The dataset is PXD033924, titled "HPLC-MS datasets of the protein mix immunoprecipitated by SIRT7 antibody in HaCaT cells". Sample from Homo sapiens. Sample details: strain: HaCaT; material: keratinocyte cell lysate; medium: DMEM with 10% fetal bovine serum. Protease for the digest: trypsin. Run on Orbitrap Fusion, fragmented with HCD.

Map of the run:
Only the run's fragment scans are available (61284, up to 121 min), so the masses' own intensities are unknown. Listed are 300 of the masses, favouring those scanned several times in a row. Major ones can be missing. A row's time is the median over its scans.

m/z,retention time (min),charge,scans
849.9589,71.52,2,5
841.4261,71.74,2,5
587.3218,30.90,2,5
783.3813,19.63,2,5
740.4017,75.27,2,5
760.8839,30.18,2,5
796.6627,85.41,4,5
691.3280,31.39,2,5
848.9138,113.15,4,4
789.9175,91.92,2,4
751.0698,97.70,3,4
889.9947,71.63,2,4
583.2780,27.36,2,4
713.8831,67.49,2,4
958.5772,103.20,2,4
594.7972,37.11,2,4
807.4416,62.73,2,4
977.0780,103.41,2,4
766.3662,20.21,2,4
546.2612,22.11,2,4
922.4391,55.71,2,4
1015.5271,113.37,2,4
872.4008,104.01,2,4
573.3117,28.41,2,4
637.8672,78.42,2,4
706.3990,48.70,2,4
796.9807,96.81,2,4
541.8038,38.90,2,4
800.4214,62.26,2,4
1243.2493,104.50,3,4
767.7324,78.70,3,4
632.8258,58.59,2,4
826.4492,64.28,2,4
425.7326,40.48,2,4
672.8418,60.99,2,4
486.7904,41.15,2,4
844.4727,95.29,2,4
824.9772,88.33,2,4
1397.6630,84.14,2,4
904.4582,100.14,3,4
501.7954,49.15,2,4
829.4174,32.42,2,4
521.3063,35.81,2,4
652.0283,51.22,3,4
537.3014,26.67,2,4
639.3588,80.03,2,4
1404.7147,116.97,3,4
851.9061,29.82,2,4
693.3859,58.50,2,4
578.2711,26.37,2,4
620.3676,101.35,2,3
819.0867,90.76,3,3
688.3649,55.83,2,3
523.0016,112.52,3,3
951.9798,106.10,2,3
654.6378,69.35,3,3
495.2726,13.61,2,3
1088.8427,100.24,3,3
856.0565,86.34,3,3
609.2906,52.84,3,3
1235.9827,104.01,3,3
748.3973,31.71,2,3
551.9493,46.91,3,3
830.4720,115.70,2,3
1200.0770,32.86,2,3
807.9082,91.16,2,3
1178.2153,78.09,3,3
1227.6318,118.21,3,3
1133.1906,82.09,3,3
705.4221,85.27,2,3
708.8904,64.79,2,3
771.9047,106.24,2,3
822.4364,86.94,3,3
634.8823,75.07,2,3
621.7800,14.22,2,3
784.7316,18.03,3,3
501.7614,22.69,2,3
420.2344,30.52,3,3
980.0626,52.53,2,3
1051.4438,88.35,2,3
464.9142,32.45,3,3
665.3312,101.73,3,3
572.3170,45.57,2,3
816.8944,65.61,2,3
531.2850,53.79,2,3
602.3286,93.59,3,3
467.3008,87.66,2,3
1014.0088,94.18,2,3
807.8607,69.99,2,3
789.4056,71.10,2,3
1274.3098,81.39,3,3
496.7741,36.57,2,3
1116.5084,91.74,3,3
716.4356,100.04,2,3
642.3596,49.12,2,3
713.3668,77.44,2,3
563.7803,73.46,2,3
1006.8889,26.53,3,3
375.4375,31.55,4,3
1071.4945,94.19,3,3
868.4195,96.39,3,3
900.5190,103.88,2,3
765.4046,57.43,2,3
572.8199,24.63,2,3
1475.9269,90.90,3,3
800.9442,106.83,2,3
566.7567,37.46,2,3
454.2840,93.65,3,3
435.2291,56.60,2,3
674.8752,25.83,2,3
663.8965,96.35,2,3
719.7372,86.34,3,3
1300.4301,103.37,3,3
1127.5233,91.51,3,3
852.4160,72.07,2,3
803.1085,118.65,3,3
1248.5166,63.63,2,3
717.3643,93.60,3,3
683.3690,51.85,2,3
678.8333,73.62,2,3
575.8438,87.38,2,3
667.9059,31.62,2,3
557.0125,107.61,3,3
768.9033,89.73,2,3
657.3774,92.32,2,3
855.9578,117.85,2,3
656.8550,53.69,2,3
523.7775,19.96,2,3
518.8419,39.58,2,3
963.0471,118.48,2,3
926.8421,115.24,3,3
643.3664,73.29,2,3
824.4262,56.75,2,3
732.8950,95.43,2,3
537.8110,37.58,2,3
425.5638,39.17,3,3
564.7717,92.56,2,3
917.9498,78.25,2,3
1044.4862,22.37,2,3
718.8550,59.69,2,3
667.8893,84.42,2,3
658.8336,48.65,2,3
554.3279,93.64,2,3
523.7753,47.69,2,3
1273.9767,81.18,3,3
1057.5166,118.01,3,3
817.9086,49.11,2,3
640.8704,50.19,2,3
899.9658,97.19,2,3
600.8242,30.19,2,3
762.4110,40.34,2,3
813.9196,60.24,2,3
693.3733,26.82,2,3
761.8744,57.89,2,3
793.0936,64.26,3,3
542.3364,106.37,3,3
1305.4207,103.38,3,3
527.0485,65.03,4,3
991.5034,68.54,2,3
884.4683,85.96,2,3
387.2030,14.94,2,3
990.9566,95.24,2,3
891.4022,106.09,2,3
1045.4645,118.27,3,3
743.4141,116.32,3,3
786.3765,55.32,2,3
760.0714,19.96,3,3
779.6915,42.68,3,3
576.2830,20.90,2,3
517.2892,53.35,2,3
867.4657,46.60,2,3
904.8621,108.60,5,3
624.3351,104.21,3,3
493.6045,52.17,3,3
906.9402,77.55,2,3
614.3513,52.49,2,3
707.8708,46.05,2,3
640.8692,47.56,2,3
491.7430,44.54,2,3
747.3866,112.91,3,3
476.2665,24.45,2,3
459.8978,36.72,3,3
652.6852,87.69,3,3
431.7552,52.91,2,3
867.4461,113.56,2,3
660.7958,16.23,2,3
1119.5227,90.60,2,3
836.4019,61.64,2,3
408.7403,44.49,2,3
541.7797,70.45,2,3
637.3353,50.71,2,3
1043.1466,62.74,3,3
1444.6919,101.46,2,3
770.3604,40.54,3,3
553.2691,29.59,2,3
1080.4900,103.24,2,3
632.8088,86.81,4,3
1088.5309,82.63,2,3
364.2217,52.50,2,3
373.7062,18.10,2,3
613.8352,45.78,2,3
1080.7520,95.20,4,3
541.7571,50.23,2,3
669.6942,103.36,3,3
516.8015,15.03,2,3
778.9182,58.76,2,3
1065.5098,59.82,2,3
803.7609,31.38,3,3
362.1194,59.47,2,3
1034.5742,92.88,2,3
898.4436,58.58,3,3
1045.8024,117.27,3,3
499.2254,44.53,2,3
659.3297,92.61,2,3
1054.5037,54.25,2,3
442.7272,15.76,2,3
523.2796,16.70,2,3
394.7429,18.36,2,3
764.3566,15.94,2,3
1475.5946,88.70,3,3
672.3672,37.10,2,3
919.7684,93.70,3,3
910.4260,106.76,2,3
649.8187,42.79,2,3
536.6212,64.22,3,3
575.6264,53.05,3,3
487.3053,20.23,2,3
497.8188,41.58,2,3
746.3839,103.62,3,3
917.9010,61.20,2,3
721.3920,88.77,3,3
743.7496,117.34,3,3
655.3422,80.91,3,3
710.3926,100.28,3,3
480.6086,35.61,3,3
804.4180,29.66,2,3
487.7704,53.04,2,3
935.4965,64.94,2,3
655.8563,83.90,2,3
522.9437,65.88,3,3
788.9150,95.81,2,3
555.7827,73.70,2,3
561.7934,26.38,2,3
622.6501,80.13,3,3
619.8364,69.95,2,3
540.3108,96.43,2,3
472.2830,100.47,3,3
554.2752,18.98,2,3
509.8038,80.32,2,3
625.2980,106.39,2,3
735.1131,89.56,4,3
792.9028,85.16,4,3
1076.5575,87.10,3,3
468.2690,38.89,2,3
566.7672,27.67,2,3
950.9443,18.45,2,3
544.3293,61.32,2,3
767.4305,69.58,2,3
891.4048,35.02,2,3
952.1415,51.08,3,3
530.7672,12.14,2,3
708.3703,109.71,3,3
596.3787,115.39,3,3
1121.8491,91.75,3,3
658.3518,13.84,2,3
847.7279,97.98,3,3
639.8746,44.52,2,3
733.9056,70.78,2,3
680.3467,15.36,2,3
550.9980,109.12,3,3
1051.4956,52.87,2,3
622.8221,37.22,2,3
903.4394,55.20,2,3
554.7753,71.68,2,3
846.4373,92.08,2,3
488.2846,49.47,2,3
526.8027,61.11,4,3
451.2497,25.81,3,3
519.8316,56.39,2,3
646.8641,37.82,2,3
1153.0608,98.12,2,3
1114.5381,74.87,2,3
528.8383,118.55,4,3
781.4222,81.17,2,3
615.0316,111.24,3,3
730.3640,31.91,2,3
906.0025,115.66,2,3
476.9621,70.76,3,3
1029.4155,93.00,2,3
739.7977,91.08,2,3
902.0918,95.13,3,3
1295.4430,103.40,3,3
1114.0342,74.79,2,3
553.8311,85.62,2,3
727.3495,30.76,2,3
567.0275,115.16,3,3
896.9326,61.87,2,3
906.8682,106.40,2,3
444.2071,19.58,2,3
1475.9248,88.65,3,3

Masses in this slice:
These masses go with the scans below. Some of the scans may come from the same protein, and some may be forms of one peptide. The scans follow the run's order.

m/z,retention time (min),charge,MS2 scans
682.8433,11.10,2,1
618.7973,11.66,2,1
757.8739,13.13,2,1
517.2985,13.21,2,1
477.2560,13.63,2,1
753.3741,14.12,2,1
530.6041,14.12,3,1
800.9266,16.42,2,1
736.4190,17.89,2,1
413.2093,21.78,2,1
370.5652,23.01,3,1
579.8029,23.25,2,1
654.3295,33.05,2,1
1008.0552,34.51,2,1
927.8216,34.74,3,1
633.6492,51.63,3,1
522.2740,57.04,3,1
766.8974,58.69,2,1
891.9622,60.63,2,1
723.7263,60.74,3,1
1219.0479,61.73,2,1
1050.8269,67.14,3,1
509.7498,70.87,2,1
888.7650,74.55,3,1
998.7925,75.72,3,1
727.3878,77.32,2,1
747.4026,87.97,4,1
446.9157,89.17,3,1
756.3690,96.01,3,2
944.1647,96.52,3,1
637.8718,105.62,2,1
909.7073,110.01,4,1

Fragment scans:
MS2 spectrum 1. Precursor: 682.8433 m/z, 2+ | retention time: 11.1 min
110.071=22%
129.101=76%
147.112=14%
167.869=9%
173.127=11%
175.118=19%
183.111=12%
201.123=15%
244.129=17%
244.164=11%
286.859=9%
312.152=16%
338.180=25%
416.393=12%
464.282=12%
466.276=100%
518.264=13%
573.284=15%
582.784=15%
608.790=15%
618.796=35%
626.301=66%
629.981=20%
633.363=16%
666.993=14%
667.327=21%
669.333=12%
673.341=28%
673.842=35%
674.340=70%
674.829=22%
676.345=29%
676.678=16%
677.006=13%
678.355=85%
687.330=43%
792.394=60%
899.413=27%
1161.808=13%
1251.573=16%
Assignments: y3 at 466.276, y5 at 678.355, y1-H2O at 129.101, y10 2+ at 626.301, y6 at 792.394, b6 at 687.330, prec-H2O 2+ at 673.842, b8 at 899.413, internal-DK at 244.129, b3-H2O at 312.152, y9 2+ at 582.784, b2 at 201.123, b5 at 573.284, y1 at 147.112, y8 2+ at 518.264, b2-H2O at 183.111, a2 at 173.127
Plausible peptides:
- ISEDKNPDYRK: 99%
From: Junction plakoglobin (JUP, P14923)

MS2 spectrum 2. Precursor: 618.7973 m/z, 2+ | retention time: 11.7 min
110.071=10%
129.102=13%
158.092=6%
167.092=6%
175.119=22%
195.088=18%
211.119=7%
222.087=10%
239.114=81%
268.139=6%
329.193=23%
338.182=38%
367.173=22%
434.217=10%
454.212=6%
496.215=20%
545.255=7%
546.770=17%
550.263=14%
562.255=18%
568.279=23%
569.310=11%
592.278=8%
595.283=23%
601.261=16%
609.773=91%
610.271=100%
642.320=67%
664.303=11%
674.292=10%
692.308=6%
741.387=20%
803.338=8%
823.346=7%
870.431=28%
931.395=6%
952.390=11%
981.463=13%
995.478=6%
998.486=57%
Compared with scan 1, this peptide measures about 128.09 Da lighter. Shifted by that mass, divided by the ion's charge: that scan's y3 to 338.182 (y2 here), y5 to 550.263 (y4 here), y6 to 664.303 (y5 here), y8 2+ to 454.212 (y7 2+ here), y10 2+ to 562.255 (y9 2+ here).
Assignments: y2 at 338.182, y1 at 175.119, y9 2+ at 562.255, y4 at 550.263, y5 at 664.303, y1-NH3 at 158.092, y7 2+ at 454.212
Plausible peptides:
- ISEDKNPDYR: 95%
From: Junction plakoglobin (JUP, P14923)
Likely also present: THQEVPSEPGR [z=2] - b2 at 239.114, y3 at 329.193, b3 at 367.173, b4 at 496.215, b5 at 595.283, y6 at 642.320, y7 at 741.387, y8 at 870.431, y9 at 998.486

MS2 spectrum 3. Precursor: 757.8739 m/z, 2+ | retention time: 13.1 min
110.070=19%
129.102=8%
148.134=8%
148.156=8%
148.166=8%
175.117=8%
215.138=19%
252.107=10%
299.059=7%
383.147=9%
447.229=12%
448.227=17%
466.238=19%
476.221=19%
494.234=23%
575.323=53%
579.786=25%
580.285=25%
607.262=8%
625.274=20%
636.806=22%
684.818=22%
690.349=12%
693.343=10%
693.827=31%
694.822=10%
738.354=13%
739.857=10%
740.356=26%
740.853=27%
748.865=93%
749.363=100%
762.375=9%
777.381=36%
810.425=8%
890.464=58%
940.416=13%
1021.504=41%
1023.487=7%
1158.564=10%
Assignments: prec-NH3 2+ at 749.363, prec-H2O 2+ at 748.865, y8 at 890.464, y5 at 575.323, y9 at 1021.504, y7 at 777.381, y10 2+ M+1 at 580.285, y10 2+ at 579.786, b4 at 494.234, y11 2+ at 636.806, b12 2+ at 684.818, b5 at 625.274, H immonium at 110.070, a2 at 215.138, b4-H2O at 476.221, a4 at 466.238, b6 at 738.354, b8 at 940.416, y6 at 690.349, internal-NH at 252.107, y10 at 1158.564, y12 2+ at 693.343, internal-NHM at 383.147, y1-H2O at 129.102, b5-H2O at 607.262
Plausible peptides:
- ELNHMLSDTGNRK: 99%
From: Protein S100-A16 (S100A16, Q96FQ6)

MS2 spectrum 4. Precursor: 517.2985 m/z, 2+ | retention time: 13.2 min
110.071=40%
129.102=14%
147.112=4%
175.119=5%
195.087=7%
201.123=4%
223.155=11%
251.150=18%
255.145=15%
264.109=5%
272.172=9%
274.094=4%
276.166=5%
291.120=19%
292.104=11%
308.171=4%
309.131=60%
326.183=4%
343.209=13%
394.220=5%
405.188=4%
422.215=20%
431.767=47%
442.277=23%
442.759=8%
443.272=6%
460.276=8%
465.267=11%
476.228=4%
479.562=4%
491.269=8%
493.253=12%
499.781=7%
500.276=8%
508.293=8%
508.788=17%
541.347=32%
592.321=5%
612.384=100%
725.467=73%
Assignments: y6 at 612.384, y7 at 725.467, b3 at 309.131, y8 2+ at 431.767, H immonium at 110.071, y5 at 541.347, y4 at 442.277, b4 at 422.215, b3-H2O at 291.120, internal-HL at 251.150, prec-NH3 2+ at 508.788, y2-NH3 at 255.145, y3 at 343.209, b5 at 493.253, internal-HL-CO at 223.155, b3-NH3 at 292.104, y2 at 272.172, prec-H2O 2+ at 508.293, y9 2+ at 460.276, internal-GH at 195.087, b6 at 592.321, y1 at 175.119, a4 at 394.220, internal-GHL at 308.171, b4-NH3 at 405.188, y3-NH3 at 326.183, b5-NH3 at 476.228
Plausible peptides:
- NGHLAVVAPR: 99%
From: Unconventional myosin-Ic (MYO1C, O00159)

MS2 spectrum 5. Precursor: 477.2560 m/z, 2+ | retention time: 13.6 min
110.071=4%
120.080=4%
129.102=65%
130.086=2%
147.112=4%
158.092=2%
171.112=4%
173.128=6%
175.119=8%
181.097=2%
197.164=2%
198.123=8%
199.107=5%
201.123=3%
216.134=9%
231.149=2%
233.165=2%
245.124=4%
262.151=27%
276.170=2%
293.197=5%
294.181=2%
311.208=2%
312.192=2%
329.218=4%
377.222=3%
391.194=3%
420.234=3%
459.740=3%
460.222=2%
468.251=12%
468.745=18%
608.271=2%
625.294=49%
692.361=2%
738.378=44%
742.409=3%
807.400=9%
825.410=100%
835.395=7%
Assignments: y7 at 825.410, y5 at 625.294, y6 at 738.378, y2 at 262.151, prec-NH3 2+ at 468.745, prec-H2O 2+ at 468.251, b2 at 216.134, y7-H2O at 807.400, y1 at 175.119, b2-H2O at 198.123, internal-SI-CO at 173.128, b2-NH3 at 199.107, F immonium at 120.080, b3 at 329.218, y2-NH3 at 245.124, y3 at 391.194, internal-SI at 201.123, b3-H2O at 311.208, b6 at 692.361, y1-NH3 at 158.092, y5-NH3 at 608.271, b3-NH3 at 312.192
Plausible peptides:
- KSIFSESR: 99%
From: Tripartite motif-containing protein 29 (TRIM29, Q14134)

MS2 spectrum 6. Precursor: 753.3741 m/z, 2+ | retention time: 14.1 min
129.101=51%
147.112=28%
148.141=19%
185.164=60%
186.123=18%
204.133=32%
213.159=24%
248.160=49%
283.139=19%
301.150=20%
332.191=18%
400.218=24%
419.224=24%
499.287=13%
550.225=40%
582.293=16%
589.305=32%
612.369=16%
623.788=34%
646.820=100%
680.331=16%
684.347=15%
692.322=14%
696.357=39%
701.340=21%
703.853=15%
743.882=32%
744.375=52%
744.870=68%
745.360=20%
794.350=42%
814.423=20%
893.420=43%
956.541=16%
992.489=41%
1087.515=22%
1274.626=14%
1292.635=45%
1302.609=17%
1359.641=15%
Assignments: prec-NH3 2+ at 744.870, prec-H2O 2+ at 744.375, y1-H2O at 129.101, y2 at 204.133, y1 at 147.112, y5 at 419.224, b10 at 1087.515, b6 at 701.340, b7 at 814.423, y4 at 332.191, y2-H2O at 186.123, b13 at 1302.609, b14 2+ at 680.331, b14 at 1359.641, y8 at 692.322
Plausible peptides:
- RDQAVMISGESGAGK: 90%
From: Unconventional myosin-Ic (MYO1C, O00159)

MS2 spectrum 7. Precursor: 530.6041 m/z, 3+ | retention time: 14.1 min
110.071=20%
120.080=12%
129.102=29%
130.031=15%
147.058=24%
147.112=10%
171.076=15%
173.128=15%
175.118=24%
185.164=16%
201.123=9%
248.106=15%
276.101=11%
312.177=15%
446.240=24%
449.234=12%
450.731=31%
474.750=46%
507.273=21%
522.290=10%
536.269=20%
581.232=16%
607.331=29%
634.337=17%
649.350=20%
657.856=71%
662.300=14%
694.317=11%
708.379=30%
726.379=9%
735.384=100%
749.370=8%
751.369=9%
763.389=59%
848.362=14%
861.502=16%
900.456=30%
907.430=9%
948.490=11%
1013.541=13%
Assignments: y11 2+ at 657.856, y6 at 763.389, y7 2+ at 450.731, y12 2+ at 708.379, y7 at 900.456, y10 2+ at 607.331, y1 at 175.118, a1 at 147.058, y8 2+ at 507.273, y5 at 649.350, y4 at 536.269, H immonium at 110.071, y2 at 312.177, internal-SI-CO at 173.128, a2 at 248.106, y8 at 1013.541, y3 at 449.234, b2 at 276.101, internal-SI at 201.123
Plausible peptides:
- C[+71.0371]TTSILHNLSHHR: 90%
From: Junction plakoglobin (JUP, P14923)

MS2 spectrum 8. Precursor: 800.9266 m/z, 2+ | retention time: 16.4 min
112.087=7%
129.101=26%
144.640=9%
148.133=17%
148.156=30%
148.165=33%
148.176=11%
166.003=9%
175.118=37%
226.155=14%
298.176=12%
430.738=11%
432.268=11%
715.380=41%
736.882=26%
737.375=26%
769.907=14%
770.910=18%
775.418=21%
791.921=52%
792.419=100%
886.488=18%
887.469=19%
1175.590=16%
Assignments: prec-NH3 2+ at 792.419, prec-H2O 2+ at 791.921, y6 at 715.380, y1 at 175.118, y13 2+ at 736.882, b8 at 886.488, y10 at 1175.590, b2 at 226.155, internal-PTV at 298.176, y3 at 432.268, R-NH3 immonium at 112.087
Plausible peptides:
- KPTVSIMEPGETRR: 90%
From: Tripartite motif-containing protein 29 (TRIM29, Q14134)

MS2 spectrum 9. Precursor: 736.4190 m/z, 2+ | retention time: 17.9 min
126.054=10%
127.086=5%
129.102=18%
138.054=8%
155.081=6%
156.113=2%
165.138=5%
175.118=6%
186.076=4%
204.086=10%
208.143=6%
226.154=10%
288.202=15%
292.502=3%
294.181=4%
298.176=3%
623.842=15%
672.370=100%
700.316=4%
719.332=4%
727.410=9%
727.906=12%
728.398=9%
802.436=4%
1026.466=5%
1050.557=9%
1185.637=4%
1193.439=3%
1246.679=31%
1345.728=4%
Assignments: y12 2+ at 672.370, y11 at 1246.679, y11 2+ at 623.842, y2 at 288.202, prec-NH3 2+ at 727.906, b2 at 226.154, prec-H2O 2+ at 727.410, y9 at 1050.557, y1 at 175.118, b2-H2O at 208.143, y7 at 802.436, internal-PPV at 294.181, internal-PVT at 298.176
Plausible peptides:
- KPPVTFAEKGELR: 99%
From: Tripartite motif-containing protein 29 (TRIM29, Q14134)

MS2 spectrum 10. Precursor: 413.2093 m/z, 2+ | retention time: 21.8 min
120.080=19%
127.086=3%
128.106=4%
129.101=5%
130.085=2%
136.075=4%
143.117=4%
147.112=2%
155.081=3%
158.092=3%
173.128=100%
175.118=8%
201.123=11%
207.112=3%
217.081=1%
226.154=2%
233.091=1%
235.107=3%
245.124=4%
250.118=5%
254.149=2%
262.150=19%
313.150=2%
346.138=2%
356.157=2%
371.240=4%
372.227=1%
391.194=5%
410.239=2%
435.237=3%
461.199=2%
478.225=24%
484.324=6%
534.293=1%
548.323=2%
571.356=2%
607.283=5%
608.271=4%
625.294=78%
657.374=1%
Against scan 5, the neutral mass is about 128.09 Da lighter. The peaks in common include scan 5's y1, y2, y3 and y5. Moved by the same mass: that scan's b3 to 201.123 (b2 here).
Assignments: a2 at 173.128, y5 at 625.294, y4 at 478.225, y2 at 262.150, F immonium at 120.080, b2 at 201.123, y1 at 175.118, y3 at 391.194, y5-H2O at 607.283, y2-NH3 at 245.124, y5-NH3 at 608.271, y1-NH3 at 158.092, internal-FS-CO at 207.112, internal-FS at 235.107, y5 2+ at 313.150, y4-NH3 at 461.199, internal-SE at 217.081
Plausible peptides:
- SIFSESR: 99%
From: Tripartite motif-containing protein 29 (TRIM29, Q14134)

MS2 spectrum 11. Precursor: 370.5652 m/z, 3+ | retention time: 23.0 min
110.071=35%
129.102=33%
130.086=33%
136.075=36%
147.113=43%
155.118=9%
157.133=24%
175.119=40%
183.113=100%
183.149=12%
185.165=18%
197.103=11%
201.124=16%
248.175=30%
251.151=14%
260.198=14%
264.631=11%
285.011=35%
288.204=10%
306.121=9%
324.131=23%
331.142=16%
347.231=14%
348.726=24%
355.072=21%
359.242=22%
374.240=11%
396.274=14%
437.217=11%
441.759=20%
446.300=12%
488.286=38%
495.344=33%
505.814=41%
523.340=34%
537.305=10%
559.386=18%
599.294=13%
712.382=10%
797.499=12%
Assignments: y9 2+ at 505.814, y1 at 175.119, y4 at 488.286, b5 at 523.340, a2 at 129.102, a5 at 495.344, y3 at 359.242, y7 at 797.499, y2 at 288.204
Plausible peptides:
- VGRPIVEALR: 99%
From: Gem-associated protein 4 (GEMIN4, P57678)

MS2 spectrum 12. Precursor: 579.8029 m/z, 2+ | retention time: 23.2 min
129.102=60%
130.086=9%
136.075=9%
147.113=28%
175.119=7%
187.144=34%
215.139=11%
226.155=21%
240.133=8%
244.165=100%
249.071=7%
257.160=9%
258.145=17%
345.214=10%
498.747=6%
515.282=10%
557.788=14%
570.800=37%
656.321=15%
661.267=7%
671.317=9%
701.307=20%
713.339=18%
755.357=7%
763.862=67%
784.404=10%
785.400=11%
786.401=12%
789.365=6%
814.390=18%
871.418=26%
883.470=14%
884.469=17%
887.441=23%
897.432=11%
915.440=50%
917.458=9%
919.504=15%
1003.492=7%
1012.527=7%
Assignments: y2 at 244.165, y1-H2O at 129.102, b7 at 915.440, prec-H2O 2+ at 570.800, y1 at 147.113, a7 at 887.441, y2-H2O at 226.155, b5 at 701.307, b6 at 814.390, a6 at 786.401, b7-H2O at 897.432, y3 at 345.214, Y immonium at 136.075, y1-NH3 at 130.086
Plausible peptides:
- RYSMYLTPK: 99%
From: Tripartite motif-containing protein 29 (TRIM29, Q14134)

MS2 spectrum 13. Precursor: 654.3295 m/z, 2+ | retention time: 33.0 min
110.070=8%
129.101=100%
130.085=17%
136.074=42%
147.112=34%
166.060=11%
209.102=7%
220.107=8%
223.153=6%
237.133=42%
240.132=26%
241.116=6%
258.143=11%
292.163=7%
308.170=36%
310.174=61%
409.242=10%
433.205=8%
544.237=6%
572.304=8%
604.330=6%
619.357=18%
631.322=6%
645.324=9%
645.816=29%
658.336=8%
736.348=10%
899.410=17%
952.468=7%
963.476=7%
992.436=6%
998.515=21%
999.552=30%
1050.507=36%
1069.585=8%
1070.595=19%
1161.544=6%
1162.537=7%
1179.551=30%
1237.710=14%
Assignments: y1-H2O at 129.101, y2 at 310.174, Y immonium at 136.074, y8 at 1050.507, y1 at 147.112, y9 at 1179.551, prec-NH3 2+ at 645.816, b2-H2O at 240.132, b7 at 899.410, y1-NH3 at 130.085, b2 at 258.143, y3 at 409.242, b6 at 736.348, prec-H2O 2+ at 645.324, y4 at 572.304, y7 at 963.476, y2-H2O at 292.163, b2-NH3 at 241.116, b9 at 1161.544
Plausible peptides:
- KESYS[Formyl]IYVYK: 80%
From: Histone H2B type 1-J (H2BC11, P06899) (or a close relative), if the peptide is right

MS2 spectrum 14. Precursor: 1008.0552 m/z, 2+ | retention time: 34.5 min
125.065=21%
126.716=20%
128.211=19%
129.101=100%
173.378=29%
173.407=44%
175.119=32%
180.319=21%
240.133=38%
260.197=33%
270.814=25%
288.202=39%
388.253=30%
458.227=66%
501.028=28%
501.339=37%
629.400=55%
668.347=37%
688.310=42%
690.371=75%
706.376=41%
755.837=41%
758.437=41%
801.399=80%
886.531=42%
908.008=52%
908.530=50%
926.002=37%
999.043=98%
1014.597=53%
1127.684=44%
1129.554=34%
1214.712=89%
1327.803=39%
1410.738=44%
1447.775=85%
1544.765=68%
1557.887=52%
Assignments: y1-H2O at 129.101, prec-H2O 2+ at 999.043, y10 at 1214.712, b7 at 801.399, b4 at 458.227, y5 at 629.400, y8 at 1014.597, y15 2+ at 908.008, y13 at 1557.887, y9 at 1127.684, y7 at 886.531, b6 at 688.310, y6 at 758.437, y11 at 1327.803, y4 at 501.339, b16-H2O 2+ at 926.002, b10 at 1129.554, y2 at 260.197, y3 at 388.253
Plausible peptides:
- AEKETELSLQKEQLQLK: 99%
From: Tripartite motif-containing protein 29 (TRIM29, Q14134)

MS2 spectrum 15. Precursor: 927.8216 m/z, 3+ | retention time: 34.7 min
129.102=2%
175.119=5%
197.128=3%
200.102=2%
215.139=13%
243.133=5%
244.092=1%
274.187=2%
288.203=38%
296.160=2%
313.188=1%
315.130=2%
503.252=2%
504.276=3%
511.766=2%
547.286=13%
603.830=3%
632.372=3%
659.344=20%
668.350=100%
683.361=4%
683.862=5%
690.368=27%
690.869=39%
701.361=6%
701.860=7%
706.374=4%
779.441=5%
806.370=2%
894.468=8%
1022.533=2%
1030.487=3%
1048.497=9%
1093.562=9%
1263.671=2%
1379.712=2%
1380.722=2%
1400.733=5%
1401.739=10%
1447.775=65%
Assignments: y15 at 1447.775, y11 2+ at 547.286, y11 at 1093.562, y1 at 175.119, y12 2+ at 603.830, b10 at 1030.487, internal-AGA at 200.102, y13 at 1263.671, internal-LAGA at 313.188
Plausible peptides:
- AAC[+71.0371]C[+71.0371]LAGARARFALGLSGGSLVSM[+15.9949]LAR picked at isotope +1: 60%
From: 6-phosphogluconolactonase (PGLS, O95336), if the peptide is right

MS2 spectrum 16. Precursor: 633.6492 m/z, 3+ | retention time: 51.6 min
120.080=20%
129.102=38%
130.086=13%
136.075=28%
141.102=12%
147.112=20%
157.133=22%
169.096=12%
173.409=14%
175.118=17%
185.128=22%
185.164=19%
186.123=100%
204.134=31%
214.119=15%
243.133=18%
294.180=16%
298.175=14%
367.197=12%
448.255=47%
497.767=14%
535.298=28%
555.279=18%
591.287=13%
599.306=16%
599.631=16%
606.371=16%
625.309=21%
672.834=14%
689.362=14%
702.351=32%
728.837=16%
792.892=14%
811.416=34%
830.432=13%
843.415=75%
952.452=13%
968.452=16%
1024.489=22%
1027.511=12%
Assignments: a2 at 186.123, y14 2+ at 843.415, y1-H2O at 129.102, y14-CH4SO 2+ at 811.416, y6 at 702.351, y2 at 204.134, Y immonium at 136.075, F immonium at 120.080, y1 at 147.112, internal-EI at 243.133, y5 at 555.279, b10 2+ at 599.306, y12 2+ at 728.837, b2 at 214.119, b11 2+ at 672.834, y13 2+ at 792.892, y1-NH3 at 130.086, y3 at 367.197, y9-CH4SO at 1027.511
Plausible peptides:
- NVTKDHIM[Oxidation]EIFSTYGK: 99%
From: RNA-binding protein with serine-rich domain 1 (RNPS1, Q15287)

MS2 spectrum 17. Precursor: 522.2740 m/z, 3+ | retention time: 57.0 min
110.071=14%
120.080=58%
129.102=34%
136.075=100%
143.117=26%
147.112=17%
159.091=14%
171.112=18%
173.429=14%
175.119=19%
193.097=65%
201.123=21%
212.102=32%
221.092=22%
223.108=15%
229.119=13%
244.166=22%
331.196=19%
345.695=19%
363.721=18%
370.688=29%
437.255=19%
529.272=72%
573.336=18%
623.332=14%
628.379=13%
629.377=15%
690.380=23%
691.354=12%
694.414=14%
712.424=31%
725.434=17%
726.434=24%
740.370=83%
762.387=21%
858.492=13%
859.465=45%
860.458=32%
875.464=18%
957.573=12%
Assignments: -
Plausible peptides: unassigned

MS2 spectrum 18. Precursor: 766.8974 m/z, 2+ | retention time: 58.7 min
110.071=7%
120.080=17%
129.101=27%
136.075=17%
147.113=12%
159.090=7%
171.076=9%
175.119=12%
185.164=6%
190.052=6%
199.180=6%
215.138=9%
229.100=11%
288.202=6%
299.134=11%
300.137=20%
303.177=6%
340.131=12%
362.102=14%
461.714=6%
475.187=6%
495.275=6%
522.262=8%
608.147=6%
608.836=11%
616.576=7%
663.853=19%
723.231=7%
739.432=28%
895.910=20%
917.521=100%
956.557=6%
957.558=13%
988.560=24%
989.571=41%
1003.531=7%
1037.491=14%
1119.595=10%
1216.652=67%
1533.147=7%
Assignments: y8 at 917.521, y11 at 1216.652, y9 at 988.560, internal-PMA at 300.137, y12-H2O 2+ at 663.853, F immonium at 120.080, y1 at 175.119, b3-H2O at 299.134, internal-PM at 229.100, y11 2+ at 608.836, y10 at 1119.595, b2-H2O at 171.076, internal-LT at 215.138, y2 at 303.177
Plausible peptides:
- TSQPMAPGVFLTQR: 90%
From: Lysine-specific demethylase PHF2 (PHF2, O75151)

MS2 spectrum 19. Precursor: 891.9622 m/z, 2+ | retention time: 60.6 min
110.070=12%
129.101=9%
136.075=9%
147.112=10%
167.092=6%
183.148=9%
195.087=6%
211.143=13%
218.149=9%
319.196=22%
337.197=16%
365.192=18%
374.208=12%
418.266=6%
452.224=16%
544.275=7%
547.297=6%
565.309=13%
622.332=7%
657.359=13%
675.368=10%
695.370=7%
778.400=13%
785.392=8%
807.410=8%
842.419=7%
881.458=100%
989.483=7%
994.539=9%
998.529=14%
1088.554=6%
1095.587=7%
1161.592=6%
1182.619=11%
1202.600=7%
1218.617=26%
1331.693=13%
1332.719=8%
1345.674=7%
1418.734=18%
Assignments: y11 at 1218.617, y3 at 319.196, b4 at 365.192, y13 at 1418.734, b5 at 452.224, a4 at 337.197, y9 at 998.529, b6 at 565.309, y14 2+ at 778.400, y12 at 1331.693, H immonium at 110.070, y1 at 147.112, y2 at 218.149, y1-H2O at 129.101, Y immonium at 136.075, b8 at 785.392, b7 at 622.332, y6 at 695.370, b10 at 989.483, b9 at 842.419, b12 at 1202.600, y10 at 1161.592, b6-H2O at 547.297, internal-GH at 195.087, b11 at 1088.554, internal-GH-CO at 167.092, y4 at 418.266
Plausible peptides:
- VAGHSLGYGFVNYVTAK: 99%
From: ELAV-like protein 1 (ELAVL1, Q15717)

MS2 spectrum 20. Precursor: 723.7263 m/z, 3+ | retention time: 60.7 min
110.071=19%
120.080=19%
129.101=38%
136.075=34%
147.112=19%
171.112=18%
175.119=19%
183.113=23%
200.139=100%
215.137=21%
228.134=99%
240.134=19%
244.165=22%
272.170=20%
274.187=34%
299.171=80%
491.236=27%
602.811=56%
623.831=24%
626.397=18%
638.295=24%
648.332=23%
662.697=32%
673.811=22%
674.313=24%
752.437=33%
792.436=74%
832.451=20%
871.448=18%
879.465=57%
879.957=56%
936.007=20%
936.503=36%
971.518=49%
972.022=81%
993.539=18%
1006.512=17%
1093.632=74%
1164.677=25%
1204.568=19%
Assignments: a2 at 200.139, b2 at 228.134, y18 2+ M+1 at 972.022, b3 at 299.171, y10 at 1093.632, y15 2+ at 792.436, y16 2+ at 879.465, y18 2+ at 971.518, y17 2+ M+1 at 936.503, internal-PANHA at 491.236, y11 at 1164.677, y2 at 272.170, y17 2+ at 936.007, y1 at 175.119, H immonium at 110.071, y6 at 626.397, internal-AV at 171.112
Plausible peptides:
- NLALC[+71.0371]PANHAPLQEAAVIPR: 90%
From: Junction plakoglobin (JUP, P14923)

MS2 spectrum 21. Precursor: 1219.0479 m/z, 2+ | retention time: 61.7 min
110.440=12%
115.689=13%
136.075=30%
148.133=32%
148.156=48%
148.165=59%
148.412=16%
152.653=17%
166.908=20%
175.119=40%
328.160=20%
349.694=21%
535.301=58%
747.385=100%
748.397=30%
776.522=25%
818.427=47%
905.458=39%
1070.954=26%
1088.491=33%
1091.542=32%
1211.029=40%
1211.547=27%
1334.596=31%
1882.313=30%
Assignments: y6 at 747.385, y4 at 535.301, y7 at 818.427, y1 at 175.119, y8 at 905.458, y9 at 1091.542, y12 at 1334.596, Y immonium at 136.075, internal-VNN at 328.160
Plausible peptides:
- YVNNYTNSFGGEWSAPDTMKR: 90%
From: Tripartite motif-containing protein 29 (TRIM29, Q14134)

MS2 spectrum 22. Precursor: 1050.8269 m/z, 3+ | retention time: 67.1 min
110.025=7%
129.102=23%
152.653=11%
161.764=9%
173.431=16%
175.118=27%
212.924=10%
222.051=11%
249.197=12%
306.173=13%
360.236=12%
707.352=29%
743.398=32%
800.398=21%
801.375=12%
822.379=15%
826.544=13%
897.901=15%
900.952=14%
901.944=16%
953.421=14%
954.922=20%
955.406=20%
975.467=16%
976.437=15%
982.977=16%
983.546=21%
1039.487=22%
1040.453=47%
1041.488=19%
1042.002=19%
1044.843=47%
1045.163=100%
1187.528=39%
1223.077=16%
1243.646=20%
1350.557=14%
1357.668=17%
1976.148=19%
Assignments: prec-NH3 3+ at 1045.163, y9 at 1040.453, y10 at 1187.528, b13 2+ at 743.398, y6 at 707.352, y1 at 175.118, b14 2+ at 800.398, y16 2+ at 954.922, b12 at 1357.668, y7 at 822.379, y8 at 953.421, b16 2+ at 900.952, y11 at 1350.557, y3 at 360.236
Plausible peptides:
- RPIIQFVESGDDKNSNYFSMDSMEGKR: 90%
From: Tripartite motif-containing protein 29 (TRIM29, Q14134)

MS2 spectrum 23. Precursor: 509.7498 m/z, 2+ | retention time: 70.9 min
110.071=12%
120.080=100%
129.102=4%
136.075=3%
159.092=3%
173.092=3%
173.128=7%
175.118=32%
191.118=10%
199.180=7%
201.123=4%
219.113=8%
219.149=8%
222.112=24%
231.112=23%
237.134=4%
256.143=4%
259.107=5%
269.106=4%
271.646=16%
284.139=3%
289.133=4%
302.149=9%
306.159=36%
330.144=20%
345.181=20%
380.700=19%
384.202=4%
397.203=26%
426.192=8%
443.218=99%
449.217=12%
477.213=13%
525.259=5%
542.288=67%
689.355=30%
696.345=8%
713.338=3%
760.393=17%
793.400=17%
Assignments: F immonium at 120.080, y3 at 443.218, y4 at 542.288, y2 at 306.159, y1 at 175.118, y5 at 689.355, a2 at 231.112, y5 2+ at 345.181, b3 at 330.144, y6 2+ at 380.700, y6 at 760.393, y4 2+ at 271.646, b4 at 477.213, H immonium at 110.071, a4 at 449.217, internal-FA-CO at 191.118, a3 at 302.149, internal-FA at 219.113, y3-NH3 at 426.192, b2 at 259.107, y4-NH3 at 525.259, y2-NH3 at 289.133, internal-HM at 269.106, internal-FVH at 384.202, internal-VH at 237.134, b6 at 713.338
Plausible peptides:
- [Gln->pyro-Glu]-QFAFVHMR: 99%
From: RNA-binding protein 14 (RBM14, Q96PK6)

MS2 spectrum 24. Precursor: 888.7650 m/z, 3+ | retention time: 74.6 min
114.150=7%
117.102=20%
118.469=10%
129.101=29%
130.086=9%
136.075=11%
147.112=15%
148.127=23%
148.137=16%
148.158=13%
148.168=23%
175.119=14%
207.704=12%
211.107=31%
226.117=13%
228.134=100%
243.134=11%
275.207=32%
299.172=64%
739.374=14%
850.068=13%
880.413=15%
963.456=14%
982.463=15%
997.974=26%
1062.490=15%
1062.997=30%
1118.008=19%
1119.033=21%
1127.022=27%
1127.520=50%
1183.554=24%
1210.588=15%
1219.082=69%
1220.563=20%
Assignments: b2 at 228.134, y21 2+ at 1219.082, b3 at 299.172, b2-NH3 at 211.107, y20 2+ at 1183.554, y8 at 982.463, y10 at 1210.588, b17 2+ at 963.456, y1 at 175.119
Plausible peptides:
- NLASIGEKWEDPNVEDQHKNQGR: 90%
- VQALEEANNDLENKIQDWYDKK picked at isotope +1: 10%
Different peptides fit this precursor.
From: Zinc finger protein 791 (ZNF791, Q3KP31)

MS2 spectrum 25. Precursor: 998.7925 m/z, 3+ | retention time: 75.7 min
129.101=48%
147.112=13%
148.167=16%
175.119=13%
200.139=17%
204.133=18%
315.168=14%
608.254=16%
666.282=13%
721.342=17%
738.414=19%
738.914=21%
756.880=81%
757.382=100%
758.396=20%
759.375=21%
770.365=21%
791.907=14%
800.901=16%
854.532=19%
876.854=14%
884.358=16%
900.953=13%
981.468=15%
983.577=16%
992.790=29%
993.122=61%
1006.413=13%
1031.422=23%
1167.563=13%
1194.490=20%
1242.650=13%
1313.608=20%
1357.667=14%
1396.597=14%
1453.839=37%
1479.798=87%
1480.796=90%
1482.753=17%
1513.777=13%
Against scan 22, the neutral mass is about 156.10 Da lighter. Recurring here: that scan's b12 and b16 2+. Shifted by that mass, divided by the ion's charge: scan 22's y3 to 204.133 (y2 here), y7 to 666.282 (y6 here), y9 to 884.358 (y8 here), y10 to 1031.422 (y9 here), y16 2+ to 876.854 (y15 2+ here).
Assignments: prec-NH3 3+ at 993.122, y1-H2O at 129.101, prec-H2O 3+ at 992.790, y9 at 1031.422, y10 at 1194.490, b7 at 854.532, y2 at 204.133, b8 at 983.577, y8 at 884.358, b14-NH3 2+ at 791.907, b12 at 1357.667, y3-H2O at 315.168, y15 2+ at 876.854, b11 at 1242.650, y1 at 147.112, b3-H2O 2+ at 175.119, y6 at 666.282, y18 2+ at 1006.413, b16 2+ at 900.953
Plausible peptides:
- RPIIQFVESGDDKNSNYFSMDSMEGK: 90%
From: Tripartite motif-containing protein 29 (TRIM29, Q14134)

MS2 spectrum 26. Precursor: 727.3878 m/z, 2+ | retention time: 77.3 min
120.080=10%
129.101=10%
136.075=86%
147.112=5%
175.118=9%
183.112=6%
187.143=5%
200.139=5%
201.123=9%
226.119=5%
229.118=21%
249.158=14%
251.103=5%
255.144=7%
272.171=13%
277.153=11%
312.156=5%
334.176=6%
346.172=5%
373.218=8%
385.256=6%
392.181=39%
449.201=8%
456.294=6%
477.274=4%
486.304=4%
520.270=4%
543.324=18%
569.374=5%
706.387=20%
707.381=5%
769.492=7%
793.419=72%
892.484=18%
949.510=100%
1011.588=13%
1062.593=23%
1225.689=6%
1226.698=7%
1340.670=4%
Assignments: y9 at 949.510, Y immonium at 136.075, y7 at 793.419, b3 at 392.181, y10 at 1062.593, b2 at 229.118, y6 at 706.387, y5 at 543.324, y8 at 892.484, internal-YL-CO at 249.158, y2 at 272.171, internal-YL at 277.153, y1 at 175.118, a2 at 201.123, internal-DYLG at 449.201, y3 at 373.218, y2-NH3 at 255.144, internal-YLG at 334.176, internal-SY at 251.103, y4 at 486.304, y12 at 1340.670
Plausible peptides:
- LDYLGVSYGLTPR: 99%
From: RNA cytidine acetyltransferase (NAT10, Q9H0A0)

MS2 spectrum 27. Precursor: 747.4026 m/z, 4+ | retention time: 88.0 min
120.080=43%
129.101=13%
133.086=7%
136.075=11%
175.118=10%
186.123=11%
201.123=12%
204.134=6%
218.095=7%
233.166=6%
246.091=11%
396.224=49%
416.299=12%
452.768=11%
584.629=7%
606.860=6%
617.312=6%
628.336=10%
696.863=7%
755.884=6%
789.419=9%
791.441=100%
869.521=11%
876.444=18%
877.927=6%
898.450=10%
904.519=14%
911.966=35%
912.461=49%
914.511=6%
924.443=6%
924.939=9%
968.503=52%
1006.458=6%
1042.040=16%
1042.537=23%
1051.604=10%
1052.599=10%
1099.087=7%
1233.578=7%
Assignments: y6 at 791.441, b18 2+ at 968.503, y6 2+ at 396.224, b17 2+ M+1 at 912.461, F immonium at 120.080, b17 2+ at 911.966, b19 2+ M+1 at 1042.537, b16 2+ at 876.444, b19 2+ at 1042.040, y7 at 904.519, internal-LS at 201.123, y3 at 416.299, y7 2+ at 452.768, Y immonium at 136.075, internal-GK at 186.123, b2 at 246.091, y1 at 175.118, y8 M+1 at 1052.599, y8 at 1051.604, a2 at 218.095, b16 3+ at 584.629, y24 3+ at 914.511
Plausible peptides:
- NMGKPAQPALSREELEALFLPYDLKR: 90%
From: RNA cytidine acetyltransferase (NAT10, Q9H0A0)

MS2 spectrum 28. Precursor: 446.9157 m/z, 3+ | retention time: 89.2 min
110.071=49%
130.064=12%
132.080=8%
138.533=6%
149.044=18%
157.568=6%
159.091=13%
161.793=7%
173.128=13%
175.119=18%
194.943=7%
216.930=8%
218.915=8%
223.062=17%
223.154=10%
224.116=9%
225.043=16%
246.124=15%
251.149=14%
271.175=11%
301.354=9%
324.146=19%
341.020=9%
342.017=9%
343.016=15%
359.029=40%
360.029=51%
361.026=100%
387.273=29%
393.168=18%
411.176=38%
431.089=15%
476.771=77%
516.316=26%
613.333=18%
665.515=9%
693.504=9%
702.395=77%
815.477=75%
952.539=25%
Assignments: y7 2+ at 476.771, y5 at 702.395, y6 at 815.477, H immonium at 110.071, internal-SWH at 411.176, y3 at 387.273, y4 at 516.316, y7 at 952.539, internal-WH at 324.146, y9 2+ at 613.333, y1 at 175.119, internal-SWH-H2O at 393.168, internal-HL at 251.149, W immonium at 159.091, a2 at 173.128, y2-NH3 at 271.175, internal-HL-CO at 223.154
Plausible peptides:
- LSWHLWEVLR: 99%
From: Nuclear pore complex protein Nup98-Nup96 (NUP98, P52948)

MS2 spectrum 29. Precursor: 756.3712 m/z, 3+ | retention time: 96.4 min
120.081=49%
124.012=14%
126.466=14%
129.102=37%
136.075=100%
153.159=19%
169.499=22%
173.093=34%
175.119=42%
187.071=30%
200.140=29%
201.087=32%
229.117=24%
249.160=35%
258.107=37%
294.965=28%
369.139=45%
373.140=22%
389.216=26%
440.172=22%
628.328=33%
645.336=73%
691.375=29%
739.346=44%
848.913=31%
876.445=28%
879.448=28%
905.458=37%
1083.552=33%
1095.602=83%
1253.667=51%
Assignments: y9 at 1095.602, y11 at 1253.667, b4-H2O at 369.139, y1 at 175.119, internal-AAD at 258.107, y17 2+ at 905.458, a2 at 173.093, b2 at 201.087, y16 2+ at 848.913, y13 2+ at 691.375, b5-H2O at 440.172
Plausible peptides:
- EAADAIDAEGASAPLMELLHSR: 90%
From: Junction plakoglobin (JUP, P14923)

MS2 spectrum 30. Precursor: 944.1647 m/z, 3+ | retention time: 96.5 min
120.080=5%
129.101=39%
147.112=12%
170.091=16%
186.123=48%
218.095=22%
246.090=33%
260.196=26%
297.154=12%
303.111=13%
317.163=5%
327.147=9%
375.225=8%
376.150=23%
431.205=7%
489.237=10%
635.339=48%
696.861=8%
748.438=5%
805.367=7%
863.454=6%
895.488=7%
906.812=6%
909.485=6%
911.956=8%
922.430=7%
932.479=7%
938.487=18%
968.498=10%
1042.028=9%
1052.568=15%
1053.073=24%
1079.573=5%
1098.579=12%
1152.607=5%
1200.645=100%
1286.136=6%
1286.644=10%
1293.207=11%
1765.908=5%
Against scan 27, the neutral mass is about 156.11 Da lighter. The peaks in common include scan 27's b2, b17 2+, b18 2+ and b19 2+. Moved by the same mass: scan 27's y3 to 260.196 (y2 here), y6 to 635.339 (y5 here), y8 to 895.488 (y7 here).
Assignments: y21 2+ at 1200.645, internal-GK at 186.123, y5 at 635.339, y1-H2O at 129.101, b2 at 246.090, y2 at 260.196, y18 2+ M+1 at 1053.073, internal-PYD at 376.150, a2 at 218.095, prec-NH3 3+ at 938.487, y18 2+ at 1052.568, b3 at 303.111, y1 at 147.112, internal-PAQ at 297.154, b20 2+ at 1098.579, y23 2+ at 1293.207, b23 2+ M+1 at 1286.644, internal-LPYD at 489.237, b18 2+ at 968.498, b19 2+ at 1042.028, b17 2+ at 911.956, y3 at 375.225, b4 at 431.205, y7 at 895.488, b23 2+ at 1286.136, internal-MGK at 317.163, F immonium at 120.080
Plausible peptides:
- NMGKPAQPALSREELEALFLPYDLK: 90%
From: RNA cytidine acetyltransferase (NAT10, Q9H0A0)

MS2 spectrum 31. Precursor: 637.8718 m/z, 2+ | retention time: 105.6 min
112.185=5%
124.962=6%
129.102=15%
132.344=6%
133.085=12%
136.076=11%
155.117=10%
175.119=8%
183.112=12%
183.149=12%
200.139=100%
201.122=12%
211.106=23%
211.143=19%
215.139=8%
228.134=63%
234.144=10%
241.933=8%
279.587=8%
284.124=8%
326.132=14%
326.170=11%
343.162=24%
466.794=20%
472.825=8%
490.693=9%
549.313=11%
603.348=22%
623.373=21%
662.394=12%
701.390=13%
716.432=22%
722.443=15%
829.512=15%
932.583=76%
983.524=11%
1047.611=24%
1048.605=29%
Assignments: a2 at 200.139, y8 at 932.583, b2 at 228.134, y9 M+1 at 1048.605, y9 at 1047.611, b3 at 343.162, b2-NH3 at 211.106, y5 at 623.373, y8 2+ at 466.794, internal-PL at 211.143, y6 at 722.443, y1-H2O at 129.102, b3-NH3 at 326.132, internal-LS at 201.122, internal-LS-H2O at 183.112, internal-PL-CO at 183.149, internal-LDP at 326.170, Y immonium at 136.076, y2 at 234.144
Plausible peptides:
- NLDPLVYLLSK: 99%
From: Gamma-tubulin complex component 2 (TUBGCP2, Q9BSJ2)

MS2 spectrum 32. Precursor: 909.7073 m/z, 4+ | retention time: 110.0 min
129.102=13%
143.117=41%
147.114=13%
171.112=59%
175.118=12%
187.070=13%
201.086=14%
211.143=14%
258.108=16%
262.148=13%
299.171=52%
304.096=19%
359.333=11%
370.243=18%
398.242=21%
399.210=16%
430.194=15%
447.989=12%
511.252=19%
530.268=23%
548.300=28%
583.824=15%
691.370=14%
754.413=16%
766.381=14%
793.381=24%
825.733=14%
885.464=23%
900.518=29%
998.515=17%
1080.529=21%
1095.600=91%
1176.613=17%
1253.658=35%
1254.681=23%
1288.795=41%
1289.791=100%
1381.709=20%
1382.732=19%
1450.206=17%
Against scan 29, the neutral mass is about 1368.71 Da heavier. Recurring here: scan 29's y1, y9, y11 and y13 2+.
Assignments: y9 at 1095.600, b2 at 171.112, b4 at 299.171, a2 at 143.117, y11 at 1253.658, y9 2+ at 548.300, y7 at 885.464, b5 at 398.242, y13 at 1381.709, internal-C[+71.0371]E at 304.096, a5 at 370.243, b10 at 998.515, internal-AAD at 258.108, y3 at 399.210, y6 at 754.413, y10 2+ at 583.824, internal-EA at 201.086, y13 2+ at 691.370, internal-PL at 211.143, internal-AD at 187.070, y2 at 262.148, y1 at 175.118
Plausible peptides:
- VAAGVLC[+71.0371]ELAQDKEAADAIDAEGASAPLMELLHSR: 90%
From: Junction plakoglobin (JUP, P14923)

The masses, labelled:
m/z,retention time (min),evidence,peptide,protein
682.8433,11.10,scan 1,ISEDKNPDYRK,JUP
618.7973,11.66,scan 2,ISEDKNPDYR,JUP
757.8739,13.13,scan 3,ELNHMLSDTGNRK,S100A16
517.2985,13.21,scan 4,NGHLAVVAPR,MYO1C
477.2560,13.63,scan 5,KSIFSESR,TRIM29
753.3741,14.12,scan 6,RDQAVMISGESGAGK,MYO1C
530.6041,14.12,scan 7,C[+71.0371]TTSILHNLSHHR,JUP
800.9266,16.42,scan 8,KPTVSIMEPGETRR,TRIM29
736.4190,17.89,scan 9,KPPVTFAEKGELR,TRIM29
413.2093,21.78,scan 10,SIFSESR,TRIM29
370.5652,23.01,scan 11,VGRPIVEALR,GEMIN4
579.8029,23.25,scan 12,RYSMYLTPK,TRIM29
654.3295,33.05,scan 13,KESYS[Formyl]IYVYK (uncertain),"H2BC11 (or a close relative), if the peptide is right"
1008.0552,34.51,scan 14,AEKETELSLQKEQLQLK,TRIM29
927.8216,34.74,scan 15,AAC[+71.0371]C[+71.0371]LAGARARFALGLSGGSLVSM[+15.9949]LAR picked at isotope +1 (uncertain),"PGLS, if the peptide is right"
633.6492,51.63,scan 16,NVTKDHIM[Oxidation]EIFSTYGK,RNPS1
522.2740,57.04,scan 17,not assigned,-
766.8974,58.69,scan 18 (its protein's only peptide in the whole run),TSQPMAPGVFLTQR,PHF2 (rests on one peptide)
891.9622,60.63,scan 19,VAGHSLGYGFVNYVTAK,ELAVL1
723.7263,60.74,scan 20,NLALC[+71.0371]PANHAPLQEAAVIPR,JUP
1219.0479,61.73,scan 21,YVNNYTNSFGGEWSAPDTMKR,TRIM29
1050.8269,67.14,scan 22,RPIIQFVESGDDKNSNYFSMDSMEGKR,TRIM29
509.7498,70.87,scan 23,[Gln->pyro-Glu]-QFAFVHMR,RBM14
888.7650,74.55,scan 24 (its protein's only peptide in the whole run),NLASIGEKWEDPNVEDQHKNQGR,ZNF791 (rests on one peptide)
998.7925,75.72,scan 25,RPIIQFVESGDDKNSNYFSMDSMEGK,TRIM29
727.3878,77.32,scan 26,LDYLGVSYGLTPR,NAT10
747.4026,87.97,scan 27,NMGKPAQPALSREELEALFLPYDLKR,NAT10
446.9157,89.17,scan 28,LSWHLWEVLR,NUP98
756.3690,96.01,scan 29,EAADAIDAEGASAPLMELLHSR,JUP
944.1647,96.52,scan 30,NMGKPAQPALSREELEALFLPYDLK,NAT10
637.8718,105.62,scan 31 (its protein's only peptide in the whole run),NLDPLVYLLSK,TUBGCP2 (rests on one peptide)
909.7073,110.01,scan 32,VAAGVLC[+71.0371]ELAQDKEAADAIDAEGASAPLMELLHSR,JUP

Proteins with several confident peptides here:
- Scans 1, 2, 7, 20, 29 and 32: 6 peptides of Junction plakoglobin (JUP, P14923). These scans cover residues 204-216, 507-526, 603-637 and 652-662 of its 745 residues.
- Scans 4 and 6: 2 peptides of Unconventional myosin-Ic (MYO1C, O00159). These scans cover residues 132-146 and 1050-1059 of its 1063 residues.
- Scans 5, 8, 9, 10, 12, 14, 21, 22 and 25: 9 peptides of Tripartite motif-containing protein 29 (TRIM29, Q14134). These scans cover residues 77-103, 116-150, 265-281 and 450-478 of its 588 residues.
- Scans 26, 27 and 30: 3 peptides of RNA cytidine acetyltransferase (NAT10, Q9H0A0). These scans cover residues 706-718 and 799-824 of its 1025 residues.